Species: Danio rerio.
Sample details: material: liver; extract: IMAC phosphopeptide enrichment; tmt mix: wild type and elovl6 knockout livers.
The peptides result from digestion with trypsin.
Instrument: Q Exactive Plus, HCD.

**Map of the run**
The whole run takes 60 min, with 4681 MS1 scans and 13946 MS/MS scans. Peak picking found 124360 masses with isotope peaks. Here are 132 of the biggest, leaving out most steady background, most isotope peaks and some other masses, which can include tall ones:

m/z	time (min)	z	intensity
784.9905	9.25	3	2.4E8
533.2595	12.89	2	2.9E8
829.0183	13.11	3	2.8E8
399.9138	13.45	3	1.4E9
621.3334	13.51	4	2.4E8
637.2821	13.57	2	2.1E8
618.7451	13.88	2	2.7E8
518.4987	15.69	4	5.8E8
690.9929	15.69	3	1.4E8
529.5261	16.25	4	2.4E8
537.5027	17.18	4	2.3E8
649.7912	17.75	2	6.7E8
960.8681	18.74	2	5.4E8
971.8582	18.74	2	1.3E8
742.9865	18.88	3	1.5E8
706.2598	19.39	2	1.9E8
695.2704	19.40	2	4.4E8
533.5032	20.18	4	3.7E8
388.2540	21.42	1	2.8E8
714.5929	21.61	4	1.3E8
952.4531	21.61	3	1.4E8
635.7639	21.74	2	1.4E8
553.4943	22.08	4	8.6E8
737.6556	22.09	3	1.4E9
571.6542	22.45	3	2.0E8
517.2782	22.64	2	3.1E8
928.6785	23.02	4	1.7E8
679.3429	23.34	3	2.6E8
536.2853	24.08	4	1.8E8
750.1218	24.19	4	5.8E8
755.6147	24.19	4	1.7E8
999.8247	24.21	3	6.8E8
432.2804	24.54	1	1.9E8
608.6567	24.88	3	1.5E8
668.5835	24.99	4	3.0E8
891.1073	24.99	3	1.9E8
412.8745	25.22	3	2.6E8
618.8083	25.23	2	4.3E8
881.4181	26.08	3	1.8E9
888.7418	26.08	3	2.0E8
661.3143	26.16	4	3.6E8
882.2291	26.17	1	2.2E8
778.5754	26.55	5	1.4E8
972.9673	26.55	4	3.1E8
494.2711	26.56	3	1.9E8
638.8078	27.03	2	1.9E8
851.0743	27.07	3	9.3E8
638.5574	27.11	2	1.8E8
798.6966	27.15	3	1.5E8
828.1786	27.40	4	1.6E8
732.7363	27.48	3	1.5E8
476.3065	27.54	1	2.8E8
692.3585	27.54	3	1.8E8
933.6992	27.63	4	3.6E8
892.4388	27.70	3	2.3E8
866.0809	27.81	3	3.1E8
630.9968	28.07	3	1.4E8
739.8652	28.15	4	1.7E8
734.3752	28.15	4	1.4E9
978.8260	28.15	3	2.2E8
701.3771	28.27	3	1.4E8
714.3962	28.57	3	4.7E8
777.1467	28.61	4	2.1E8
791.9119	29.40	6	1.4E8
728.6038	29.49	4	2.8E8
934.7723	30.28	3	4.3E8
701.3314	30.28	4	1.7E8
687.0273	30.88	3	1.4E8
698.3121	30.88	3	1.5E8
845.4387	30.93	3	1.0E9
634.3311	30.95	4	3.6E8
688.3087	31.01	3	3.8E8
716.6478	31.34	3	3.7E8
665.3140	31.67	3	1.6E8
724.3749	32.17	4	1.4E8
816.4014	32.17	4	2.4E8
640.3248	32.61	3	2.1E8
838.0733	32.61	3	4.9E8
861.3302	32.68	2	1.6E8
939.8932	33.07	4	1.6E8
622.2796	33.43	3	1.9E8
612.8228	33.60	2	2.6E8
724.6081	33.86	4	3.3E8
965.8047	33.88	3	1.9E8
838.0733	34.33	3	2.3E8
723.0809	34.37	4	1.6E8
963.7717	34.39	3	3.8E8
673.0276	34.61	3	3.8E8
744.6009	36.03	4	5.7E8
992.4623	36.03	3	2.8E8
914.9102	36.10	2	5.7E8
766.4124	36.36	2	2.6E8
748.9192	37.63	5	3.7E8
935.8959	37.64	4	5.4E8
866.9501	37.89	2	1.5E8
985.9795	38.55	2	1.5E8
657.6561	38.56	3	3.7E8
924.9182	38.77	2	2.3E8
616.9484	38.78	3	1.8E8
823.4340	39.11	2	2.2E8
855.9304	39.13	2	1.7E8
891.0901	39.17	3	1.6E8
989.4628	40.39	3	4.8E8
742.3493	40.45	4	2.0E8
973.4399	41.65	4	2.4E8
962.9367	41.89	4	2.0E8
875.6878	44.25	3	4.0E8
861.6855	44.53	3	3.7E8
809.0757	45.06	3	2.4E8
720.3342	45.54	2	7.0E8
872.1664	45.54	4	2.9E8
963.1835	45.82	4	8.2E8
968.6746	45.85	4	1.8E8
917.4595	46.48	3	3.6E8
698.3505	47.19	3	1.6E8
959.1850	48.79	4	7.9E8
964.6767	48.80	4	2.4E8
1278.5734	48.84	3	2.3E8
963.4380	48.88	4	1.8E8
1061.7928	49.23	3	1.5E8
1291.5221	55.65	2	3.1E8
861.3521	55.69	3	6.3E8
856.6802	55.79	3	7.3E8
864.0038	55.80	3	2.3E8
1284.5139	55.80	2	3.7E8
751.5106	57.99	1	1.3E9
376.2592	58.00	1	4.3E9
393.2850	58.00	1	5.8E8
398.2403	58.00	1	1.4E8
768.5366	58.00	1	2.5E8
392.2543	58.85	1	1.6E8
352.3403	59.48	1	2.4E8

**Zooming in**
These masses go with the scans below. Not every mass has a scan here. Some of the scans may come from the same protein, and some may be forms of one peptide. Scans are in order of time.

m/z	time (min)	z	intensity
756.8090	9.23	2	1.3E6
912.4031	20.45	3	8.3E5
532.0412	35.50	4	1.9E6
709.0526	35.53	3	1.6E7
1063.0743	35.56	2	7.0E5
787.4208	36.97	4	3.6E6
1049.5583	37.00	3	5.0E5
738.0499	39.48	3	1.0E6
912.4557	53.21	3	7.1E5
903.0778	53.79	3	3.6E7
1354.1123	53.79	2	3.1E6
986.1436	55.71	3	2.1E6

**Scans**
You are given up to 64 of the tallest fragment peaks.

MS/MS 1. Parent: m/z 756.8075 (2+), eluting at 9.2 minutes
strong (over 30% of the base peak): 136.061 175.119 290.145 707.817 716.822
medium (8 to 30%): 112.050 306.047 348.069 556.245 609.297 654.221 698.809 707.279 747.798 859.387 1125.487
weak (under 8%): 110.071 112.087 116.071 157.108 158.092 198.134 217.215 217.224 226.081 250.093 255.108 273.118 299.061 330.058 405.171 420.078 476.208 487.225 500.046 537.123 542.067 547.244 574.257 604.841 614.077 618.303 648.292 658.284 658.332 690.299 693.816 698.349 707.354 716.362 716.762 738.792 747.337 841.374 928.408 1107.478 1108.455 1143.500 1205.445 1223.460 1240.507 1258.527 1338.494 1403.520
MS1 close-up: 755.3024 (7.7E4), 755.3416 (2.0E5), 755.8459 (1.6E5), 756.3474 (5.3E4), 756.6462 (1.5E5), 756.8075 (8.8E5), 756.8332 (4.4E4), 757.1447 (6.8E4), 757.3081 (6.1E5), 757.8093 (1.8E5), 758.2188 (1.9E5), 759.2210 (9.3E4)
Peptide candidates:
1. [Acetyl]-SSNRS[Phospho]PNTAADDR	99%
Annotation: [(112.087, "immonium R-NH3"), (157.108, "y_1-H2O"), (158.092, "y_1-NH3"), (175.119, "y_1"), (273.118, "y_2-NH3"), (290.145, "y_2"), (405.171, "y_3"), (476.208, "y_4"), (487.225, "b_4"), (547.244, "y_5"), (556.245, "b_5-H3PO4"), (648.292, "y_6"), (654.221, "b_5"), (707.817, "prec-H3PO4^2"), (747.798, "prec-H2O^2"), (841.374, "y_8-H2O"), (859.387, "y_8"), (928.408, "y_9-H3PO4"), (1125.487, "b_11-H3PO4"), (1205.445, "b_11-H2O"), (1223.460, "b_11"), (1240.507, "b_12-H3PO4"), (1338.494, "b_12")]

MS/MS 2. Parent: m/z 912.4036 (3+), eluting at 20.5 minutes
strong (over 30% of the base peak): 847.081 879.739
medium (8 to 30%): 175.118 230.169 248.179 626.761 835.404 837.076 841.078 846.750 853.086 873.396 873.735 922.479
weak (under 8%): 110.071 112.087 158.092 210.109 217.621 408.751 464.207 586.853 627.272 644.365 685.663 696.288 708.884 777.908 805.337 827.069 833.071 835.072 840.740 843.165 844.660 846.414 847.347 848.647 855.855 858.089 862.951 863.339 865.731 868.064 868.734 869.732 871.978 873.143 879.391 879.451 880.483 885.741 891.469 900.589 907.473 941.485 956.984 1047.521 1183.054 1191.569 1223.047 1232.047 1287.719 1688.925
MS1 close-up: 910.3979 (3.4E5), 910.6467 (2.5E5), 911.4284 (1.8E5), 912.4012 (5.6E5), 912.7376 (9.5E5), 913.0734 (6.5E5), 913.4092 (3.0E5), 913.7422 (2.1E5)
Peptide candidates:
1. [TMT6plex]-LK[TMT6plex]ESQQDESS[Phospho]RDS[Phospho]YSSDR	45%
2. [TMT6plex]-LK[TMT6plex]ESQQDES[Phospho]SRDS[Phospho]YSSDR	40%
Annotation, assuming the first: [(112.087, "immonium R-NH3"), (158.092, "y_1-NH3"), (175.118, "y_1"), (230.169, "intact tag"), (464.207, "y_4"), (586.853, "b_6^2"), (627.272, "y_5"), (644.365, "b_7^2"), (696.288, "y_6-H3PO4"), (708.884, "b_8^2"), (879.739, "prec-H3PO4^3"), (922.479, "b_12-H3PO4^2"), (1232.047, "b_17-H3PO4^2"), (1287.719, "b_7")]

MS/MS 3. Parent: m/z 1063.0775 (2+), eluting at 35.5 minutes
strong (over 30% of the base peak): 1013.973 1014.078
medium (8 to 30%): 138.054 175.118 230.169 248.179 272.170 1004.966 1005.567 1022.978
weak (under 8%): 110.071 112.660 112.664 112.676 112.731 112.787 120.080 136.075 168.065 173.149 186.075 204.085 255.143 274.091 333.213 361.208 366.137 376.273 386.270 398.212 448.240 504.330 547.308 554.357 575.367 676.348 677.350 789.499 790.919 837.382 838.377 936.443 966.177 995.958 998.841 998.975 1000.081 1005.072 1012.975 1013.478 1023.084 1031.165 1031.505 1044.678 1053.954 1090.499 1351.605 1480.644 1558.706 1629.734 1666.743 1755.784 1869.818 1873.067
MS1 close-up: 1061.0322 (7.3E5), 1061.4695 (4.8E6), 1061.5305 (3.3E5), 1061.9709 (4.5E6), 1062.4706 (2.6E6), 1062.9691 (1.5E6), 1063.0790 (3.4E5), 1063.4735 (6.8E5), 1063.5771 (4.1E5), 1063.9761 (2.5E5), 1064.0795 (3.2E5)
Peptide candidates:
1. [TMT6plex]-RVS[Phospho]QEANLETLAQK[TMT6plex]	90%
Annotation: [(230.169, "intact tag"), (376.273, "y_1"), (386.270, "b_1"), (504.330, "y_2"), (554.357, "b_3-H3PO4"), (575.367, "y_3"), (789.499, "y_5"), (1014.078, "prec-H3PO4^2")]

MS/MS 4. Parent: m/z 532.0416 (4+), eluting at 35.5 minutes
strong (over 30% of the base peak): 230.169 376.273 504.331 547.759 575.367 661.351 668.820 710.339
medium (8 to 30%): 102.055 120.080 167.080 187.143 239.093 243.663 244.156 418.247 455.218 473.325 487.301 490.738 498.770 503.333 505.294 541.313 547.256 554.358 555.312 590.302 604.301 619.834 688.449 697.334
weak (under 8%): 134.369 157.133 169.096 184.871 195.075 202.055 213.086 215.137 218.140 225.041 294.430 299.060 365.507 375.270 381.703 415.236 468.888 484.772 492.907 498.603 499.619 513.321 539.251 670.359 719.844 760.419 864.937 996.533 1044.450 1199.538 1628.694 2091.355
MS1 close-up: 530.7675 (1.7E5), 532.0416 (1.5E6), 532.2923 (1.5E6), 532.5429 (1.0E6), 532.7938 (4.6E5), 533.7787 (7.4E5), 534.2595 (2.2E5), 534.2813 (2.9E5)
Same neutral mass as scan 3, in a different charge state and at about the same time. Shared peaks include that scan's y_1, y_2 and y_3.
Peptide candidates:
1. [TMT6plex]-RVS[Phospho]QEANLETLAQK[TMT6plex]	99%
Annotation: [(102.055, "immonium E"), (187.143, "internal TL-CO"), (215.137, "internal TL"), (230.169, "intact tag"), (244.156, "y_2-NH3^2"), (376.273, "y_1"), (455.218, "b_5^2"), (487.301, "y_2-NH3"), (490.738, "b_6^2"), (498.770, "b_7-H3PO4^2"), (504.331, "y_2"), (547.759, "b_7^2"), (554.358, "b_3-H3PO4"), (555.312, "b_8-H3PO4^2"), (575.367, "y_3"), (604.301, "b_8^2"), (619.834, "b_9-H3PO4^2"), (668.820, "b_9^2"), (670.359, "b_10-H3PO4^2"), (688.449, "y_4"), (710.339, "b_10-H2O^2"), (996.533, "b_7-H3PO4")]

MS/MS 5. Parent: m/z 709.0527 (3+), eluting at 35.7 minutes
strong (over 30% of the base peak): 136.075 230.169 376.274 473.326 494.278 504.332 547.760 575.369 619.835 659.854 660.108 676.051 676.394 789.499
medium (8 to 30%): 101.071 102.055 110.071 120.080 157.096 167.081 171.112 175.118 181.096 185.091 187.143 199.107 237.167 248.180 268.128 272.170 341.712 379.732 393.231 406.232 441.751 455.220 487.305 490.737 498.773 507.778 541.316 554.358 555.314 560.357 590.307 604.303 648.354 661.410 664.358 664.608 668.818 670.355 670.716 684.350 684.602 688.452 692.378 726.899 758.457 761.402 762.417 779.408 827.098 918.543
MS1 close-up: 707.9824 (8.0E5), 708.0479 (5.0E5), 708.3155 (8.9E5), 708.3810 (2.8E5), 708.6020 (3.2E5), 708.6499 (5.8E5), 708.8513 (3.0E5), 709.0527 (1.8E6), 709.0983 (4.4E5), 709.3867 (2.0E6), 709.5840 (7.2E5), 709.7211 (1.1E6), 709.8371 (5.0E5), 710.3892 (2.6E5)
Same neutral mass as scan 4, in a different charge state and at about the same time. Shared peaks include scan 4's b_6^2, b_7^2, b_8^2, b_9^2, y_1, y_2, y_3 and y_4.
Peptide candidates:
1. [TMT6plex]-RVS[Phospho]QEANLETLAQK[TMT6plex]	99%
Annotation: [(101.071, "immonium Q"), (102.055, "immonium E"), (230.169, "intact tag"), (341.712, "b_4-H3PO4^2"), (376.274, "y_1"), (406.232, "b_5-H3PO4^2"), (441.751, "b_6-H3PO4^2"), (455.220, "b_5^2"), (487.305, "y_2-NH3"), (490.737, "b_6^2"), (498.773, "b_7-H3PO4^2"), (504.332, "y_2"), (547.760, "b_7^2"), (554.358, "b_3-H3PO4"), (555.314, "b_8-H3PO4^2"), (575.369, "y_3"), (604.303, "b_8^2"), (619.835, "b_9-H3PO4^2"), (668.818, "b_9^2"), (670.355, "b_10-H3PO4^2"), (676.394, "prec-H3PO4^3"), (688.452, "y_4"), (726.899, "b_11-H3PO4^2"), (762.417, "b_12-H3PO4^2"), (789.499, "y_5"), (918.543, "y_6")]

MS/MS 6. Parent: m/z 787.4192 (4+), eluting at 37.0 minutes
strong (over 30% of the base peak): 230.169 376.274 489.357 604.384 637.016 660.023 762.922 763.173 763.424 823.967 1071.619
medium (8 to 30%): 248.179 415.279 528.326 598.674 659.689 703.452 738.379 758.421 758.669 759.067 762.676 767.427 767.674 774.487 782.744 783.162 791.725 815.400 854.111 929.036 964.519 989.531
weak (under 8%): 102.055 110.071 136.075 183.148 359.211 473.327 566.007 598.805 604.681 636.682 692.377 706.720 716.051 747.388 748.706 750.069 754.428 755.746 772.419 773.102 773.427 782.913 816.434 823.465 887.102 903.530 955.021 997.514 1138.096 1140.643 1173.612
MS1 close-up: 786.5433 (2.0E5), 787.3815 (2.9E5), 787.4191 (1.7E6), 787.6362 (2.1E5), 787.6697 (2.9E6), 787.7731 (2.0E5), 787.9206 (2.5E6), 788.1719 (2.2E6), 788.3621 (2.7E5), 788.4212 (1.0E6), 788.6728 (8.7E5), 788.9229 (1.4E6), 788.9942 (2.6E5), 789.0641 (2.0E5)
Peptide candidates:
1. [TMT6plex]-EIK[TMT6plex]PEPLQREDDS[Phospho]PAEAVDIK[TMT6plex]	99%
Annotation: [(102.055, "immonium E"), (230.169, "intact tag"), (359.211, "b_1"), (376.274, "y_1"), (415.279, "b_3^2"), (489.357, "y_2"), (528.326, "b_5^2"), (598.674, "b_11^3"), (604.384, "y_3"), (637.016, "b_12^3"), (703.452, "y_4"), (748.706, "b_15^3"), (762.922, "prec-H3PO4^4"), (763.173, "prec-H3PO4^4 13C"), (763.424, "prec-H3PO4^4 13C2"), (774.487, "y_5"), (782.913, "prec-H2O^4"), (783.162, "prec-NH3^4"), (791.725, "b_16^3"), (815.400, "b_17^3"), (903.530, "y_6"), (955.021, "b_12^2"), (989.531, "b_13-H3PO4^2"), (997.514, "y_16-H3PO4^2"), (1071.619, "y_8"), (1138.096, "b_16-H3PO4^2"), (1140.643, "y_9-H3PO4"), (1173.612, "b_17-H3PO4^2")]

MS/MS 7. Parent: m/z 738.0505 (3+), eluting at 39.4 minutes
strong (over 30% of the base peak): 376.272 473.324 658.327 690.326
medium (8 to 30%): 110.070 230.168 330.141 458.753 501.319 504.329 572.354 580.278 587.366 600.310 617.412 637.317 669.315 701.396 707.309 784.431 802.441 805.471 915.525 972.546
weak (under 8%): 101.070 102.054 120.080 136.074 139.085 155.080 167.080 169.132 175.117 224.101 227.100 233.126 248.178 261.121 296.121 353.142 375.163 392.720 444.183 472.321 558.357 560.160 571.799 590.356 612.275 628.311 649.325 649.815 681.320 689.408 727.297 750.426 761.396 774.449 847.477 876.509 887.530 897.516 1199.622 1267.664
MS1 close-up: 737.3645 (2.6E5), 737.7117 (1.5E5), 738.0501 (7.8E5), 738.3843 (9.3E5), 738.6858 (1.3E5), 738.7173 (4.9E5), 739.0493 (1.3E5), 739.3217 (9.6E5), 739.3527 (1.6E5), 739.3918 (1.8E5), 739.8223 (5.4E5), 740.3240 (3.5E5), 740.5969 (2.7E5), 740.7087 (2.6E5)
Peptide candidates:
1. [TMT6plex]-TGLAETLGPES[Phospho]PYNPK[TMT6plex]	99%
Annotation: [(102.054, "immonium E"), (136.074, "immonium Y"), (155.080, "internal GP"), (227.100, "internal PE"), (230.168, "intact tag"), (233.126, "internal PY-CO"), (261.121, "internal PY"), (375.163, "internal PYN"), (376.272, "y_1"), (458.753, "y_6-H3PO4^2"), (473.324, "y_2"), (501.319, "b_3"), (571.799, "y_8-H3PO4^2"), (572.354, "b_4"), (587.366, "y_3"), (600.310, "y_9-H3PO4^2"), (612.275, "y_8-NH3^2"), (701.396, "b_5"), (750.426, "y_4"), (774.449, "a_6"), (784.431, "b_6-H2O"), (802.441, "b_6"), (847.477, "y_5"), (887.530, "a_7"), (897.516, "b_7-H2O"), (915.525, "b_7"), (972.546, "b_8"), (1199.622, "y_9-H3PO4"), (1267.664, "b_11-H3PO4")]

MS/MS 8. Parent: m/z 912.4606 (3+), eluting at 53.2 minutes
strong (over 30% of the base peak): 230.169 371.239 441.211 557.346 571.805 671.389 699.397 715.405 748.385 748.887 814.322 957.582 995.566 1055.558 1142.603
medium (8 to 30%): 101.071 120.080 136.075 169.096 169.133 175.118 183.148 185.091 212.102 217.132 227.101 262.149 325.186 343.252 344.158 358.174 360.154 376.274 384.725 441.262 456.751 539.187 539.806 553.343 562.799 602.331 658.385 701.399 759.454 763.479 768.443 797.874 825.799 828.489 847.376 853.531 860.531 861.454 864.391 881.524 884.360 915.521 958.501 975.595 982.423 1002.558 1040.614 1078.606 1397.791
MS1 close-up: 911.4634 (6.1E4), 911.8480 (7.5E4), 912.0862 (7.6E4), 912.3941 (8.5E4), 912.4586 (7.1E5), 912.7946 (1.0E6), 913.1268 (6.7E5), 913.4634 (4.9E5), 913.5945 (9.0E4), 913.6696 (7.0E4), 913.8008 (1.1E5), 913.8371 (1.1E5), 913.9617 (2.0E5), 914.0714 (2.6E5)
Peptide candidates:
1. [TMT6plex]-LVDNPLNM[Oxidation]PPYT[Phospho]PPPILS[Phospho]PVR	80%
2. [TMT6plex]-LVDNPLNM[Oxidation]PPY[Phospho]TPPPILS[Phospho]PVR	10%
Annotation, assuming the first: [(136.075, "immonium Y"), (175.118, "y_1"), (230.169, "intact tag"), (325.186, "internal NPL"), (343.252, "b_1"), (358.174, "internal PPY"), (371.239, "y_3"), (539.187, "internal PPYT[Phospho]"), (553.343, "y_5-H3PO4"), (557.346, "b_3"), (671.389, "b_4"), (748.385, "y_13-H3PO4^2"), (748.887, "y_13-H3PO4^2 13C"), (763.479, "y_7-H3PO4"), (768.443, "b_5"), (853.531, "a_6"), (860.531, "y_8-H3PO4"), (861.454, "y_7"), (881.524, "b_6"), (957.582, "y_9-H3PO4"), (958.501, "y_8"), (995.566, "b_7"), (1055.558, "y_9"), (1078.606, "b_8-CH4SO"), (1142.603, "b_8")]

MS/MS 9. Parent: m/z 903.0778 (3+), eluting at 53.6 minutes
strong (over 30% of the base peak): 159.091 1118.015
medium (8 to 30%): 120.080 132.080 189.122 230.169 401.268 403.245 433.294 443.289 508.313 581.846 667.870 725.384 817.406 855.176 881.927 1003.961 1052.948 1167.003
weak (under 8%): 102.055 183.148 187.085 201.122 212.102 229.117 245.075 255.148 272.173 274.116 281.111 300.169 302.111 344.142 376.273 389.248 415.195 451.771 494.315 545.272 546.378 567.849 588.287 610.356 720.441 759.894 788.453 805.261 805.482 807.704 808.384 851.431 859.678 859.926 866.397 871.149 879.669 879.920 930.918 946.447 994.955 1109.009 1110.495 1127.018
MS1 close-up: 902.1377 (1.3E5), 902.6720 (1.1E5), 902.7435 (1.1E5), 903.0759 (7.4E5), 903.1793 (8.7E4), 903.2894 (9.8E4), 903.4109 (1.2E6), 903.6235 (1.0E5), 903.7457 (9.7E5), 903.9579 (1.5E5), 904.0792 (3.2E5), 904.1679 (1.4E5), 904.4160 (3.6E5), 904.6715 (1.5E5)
Peptide candidates:
1. [TMT6plex]-GRPPPAPLFGDDS[Phospho]DEEDLDWLG	99%
Annotation: [(102.055, "immonium E"), (120.080, "immonium F"), (159.091, "immonium W"), (189.122, "y_2"), (201.122, "internal DL-CO"), (229.117, "internal DL"), (230.169, "intact tag"), (245.075, "internal DE"), (272.173, "internal WL-CO"), (274.116, "internal DW-CO"), (300.169, "internal WL"), (302.111, "internal DW"), (344.142, "internal DLD"), (403.245, "b_6^2"), (415.195, "internal LDW"), (443.289, "b_2"), (451.771, "b_7^2"), (508.313, "b_8^2"), (581.846, "b_9^2"), (610.356, "b_10^2"), (667.870, "b_11^2"), (725.384, "b_12^2"), (759.894, "b_13-H3PO4^2"), (788.453, "b_6-NH3"), (805.482, "b_6"), (817.406, "b_14-H3PO4^2"), (866.397, "b_14^2"), (881.927, "b_15-H3PO4^2"), (930.918, "b_15^2"), (946.447, "b_16-H3PO4^2"), (1003.961, "b_17-H3PO4^2"), (1052.948, "b_17^2"), (1118.015, "b_19-H3PO4^2"), (1167.003, "b_19^2")]

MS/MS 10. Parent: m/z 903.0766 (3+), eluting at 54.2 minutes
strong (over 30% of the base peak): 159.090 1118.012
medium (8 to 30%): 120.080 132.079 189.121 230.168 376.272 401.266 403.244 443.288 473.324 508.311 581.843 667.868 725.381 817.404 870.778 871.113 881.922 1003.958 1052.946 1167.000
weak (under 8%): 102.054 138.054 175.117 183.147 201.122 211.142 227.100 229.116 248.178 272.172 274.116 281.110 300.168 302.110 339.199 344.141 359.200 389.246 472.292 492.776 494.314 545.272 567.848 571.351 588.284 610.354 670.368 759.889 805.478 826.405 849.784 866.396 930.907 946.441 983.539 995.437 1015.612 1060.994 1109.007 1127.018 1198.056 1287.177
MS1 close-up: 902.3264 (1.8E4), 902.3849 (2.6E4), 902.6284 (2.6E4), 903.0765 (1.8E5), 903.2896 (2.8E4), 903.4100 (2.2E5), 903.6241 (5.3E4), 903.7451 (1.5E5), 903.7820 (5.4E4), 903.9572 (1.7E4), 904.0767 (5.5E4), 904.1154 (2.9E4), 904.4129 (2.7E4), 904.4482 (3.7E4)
Same precursor as scan 9. The peaks in common include scan 9's b_10^2, b_11^2, b_12^2, b_14^2, b_15^2, b_17^2, b_19^2 and y_2.
Peptide candidates:
1. [TMT6plex]-GRPPPAPLFGDDS[Phospho]DEEDLDWLG	99%
Annotation: [(102.054, "immonium E"), (120.080, "immonium F"), (159.090, "immonium W"), (183.147, "internal PL-CO"), (189.121, "y_2"), (201.122, "internal DL-CO"), (211.142, "internal PL"), (229.116, "internal DL"), (230.168, "intact tag"), (272.172, "internal WL-CO"), (274.116, "internal DW-CO"), (300.168, "internal WL"), (302.110, "internal DW"), (344.141, "internal DLD"), (403.244, "b_6^2"), (443.288, "b_2"), (508.311, "b_8^2"), (581.843, "b_9^2"), (610.354, "b_10^2"), (667.868, "b_11^2"), (725.381, "b_12^2"), (759.889, "b_13-H3PO4^2"), (805.478, "b_6"), (817.404, "b_14-H3PO4^2"), (866.396, "b_14^2"), (881.922, "b_15-H3PO4^2"), (930.907, "b_15^2"), (946.441, "b_16-H3PO4^2"), (995.437, "b_16^2"), (1003.958, "b_17-H3PO4^2"), (1015.612, "b_8"), (1052.946, "b_17^2"), (1118.012, "b_19-H3PO4^2"), (1167.000, "b_19^2")]

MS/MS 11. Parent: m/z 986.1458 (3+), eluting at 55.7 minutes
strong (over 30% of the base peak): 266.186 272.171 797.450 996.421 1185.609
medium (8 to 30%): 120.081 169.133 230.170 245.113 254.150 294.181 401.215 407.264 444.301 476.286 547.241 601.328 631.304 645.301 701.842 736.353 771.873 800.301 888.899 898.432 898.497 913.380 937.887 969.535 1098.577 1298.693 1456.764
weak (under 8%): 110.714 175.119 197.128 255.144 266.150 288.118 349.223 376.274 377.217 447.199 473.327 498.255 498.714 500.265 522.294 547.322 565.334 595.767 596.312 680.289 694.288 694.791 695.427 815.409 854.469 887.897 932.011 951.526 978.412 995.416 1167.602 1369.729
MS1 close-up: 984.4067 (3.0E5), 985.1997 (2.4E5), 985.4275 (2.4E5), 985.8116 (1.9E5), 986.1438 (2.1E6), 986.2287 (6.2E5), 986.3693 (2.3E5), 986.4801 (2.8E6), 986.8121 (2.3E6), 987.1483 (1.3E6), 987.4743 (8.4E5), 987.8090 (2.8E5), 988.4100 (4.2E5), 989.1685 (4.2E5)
Peptide candidates:
1. [TMT6plex]-S[Phospho]NSSDIT[Phospho]PPVLSAISEATPVSIEPR	45%
2. [TMT6plex]-SNS[Phospho]SDIT[Phospho]PPVLSAISEATPVSIEPR	35%
3. [TMT6plex]-SNSS[Phospho]DIT[Phospho]PPVLSAISEATPVSIEPR	20%
Annotation, assuming the first: [(169.133, "internal PV-CO"), (175.119, "y_1"), (197.128, "internal PV"), (230.170, "intact tag"), (255.144, "y_2-NH3"), (272.171, "y_2"), (288.118, "internal SEA"), (294.181, "internal PPV"), (401.215, "y_3"), (407.264, "internal PPVL"), (500.265, "b_3-H3PO4"), (565.334, "internal PPVLSA"), (601.328, "y_5"), (797.450, "y_7"), (800.301, "b_5"), (815.409, "b_6-H3PO4"), (898.497, "y_8"), (913.380, "b_6"), (932.011, "y_18^2"), (951.526, "y_9-H2O"), (969.535, "y_9"), (996.421, "b_7-H3PO4"), (1098.577, "y_10"), (1167.602, "y_11-H2O"), (1185.609, "y_11"), (1298.693, "y_12"), (1369.729, "y_13"), (1456.764, "y_14")]

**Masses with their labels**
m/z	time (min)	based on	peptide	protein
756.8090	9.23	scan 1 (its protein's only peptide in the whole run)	[Acetyl]-SSNRS[Phospho]PNTAADDR	gimap4 (rests on one peptide)
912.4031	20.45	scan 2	[TMT6plex]-LK[TMT6plex]ESQQDESS[Phospho]RDS[Phospho]YSSDR (site uncertain)	chd1
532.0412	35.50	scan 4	[TMT6plex]-RVS[Phospho]QEANLETLAQK[TMT6plex]	mideasb
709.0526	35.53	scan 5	[TMT6plex]-RVS[Phospho]QEANLETLAQK[TMT6plex]	mideasb
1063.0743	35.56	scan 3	[TMT6plex]-RVS[Phospho]QEANLETLAQK[TMT6plex]	mideasb
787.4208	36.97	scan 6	[TMT6plex]-EIK[TMT6plex]PEPLQREDDS[Phospho]PAEAVDIK[TMT6plex]	chd1
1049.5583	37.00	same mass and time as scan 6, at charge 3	[TMT6plex]-EIK[TMT6plex]PEPLQREDDS[Phospho]PAEAVDIK[TMT6plex]	chd1
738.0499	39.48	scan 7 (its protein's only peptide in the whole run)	[TMT6plex]-TGLAETLGPES[Phospho]PYNPK[TMT6plex]	mov10a (rests on one peptide)
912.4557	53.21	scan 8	[TMT6plex]-LVDNPLNM[Oxidation]PPYT[Phospho]PPPILS[Phospho]PVR (site uncertain)	mideasb
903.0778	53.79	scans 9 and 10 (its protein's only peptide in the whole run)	[TMT6plex]-GRPPPAPLFGDDS[Phospho]DEEDLDWLG	fkbp15b (rests on one peptide)
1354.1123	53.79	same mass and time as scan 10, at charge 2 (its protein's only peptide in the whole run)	[TMT6plex]-GRPPPAPLFGDDS[Phospho]DEEDLDWLG	fkbp15b (rests on one peptide)
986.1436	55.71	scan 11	[TMT6plex]-S[Phospho]NSSDIT[Phospho]PPVLSAISEATPVSIEPR (site uncertain)	mideasb

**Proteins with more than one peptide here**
- Scans 2 and 6: 2 peptides of Chromodomain-helicase-DNA-binding protein 1 isoform X1 (chd1, A0A8M3B604). These scans cover residues 1436-1456 and 1604-1621 of its 1778 residues.
- Scans 3, 4, 5, 8 and 11: 3 peptides of Mitotic deacetylase-associated SANT domain protein (mideasb, A0AC58HPL0). These scans cover residues 459-472, 643-663 and 705-729 of its 1095 residues.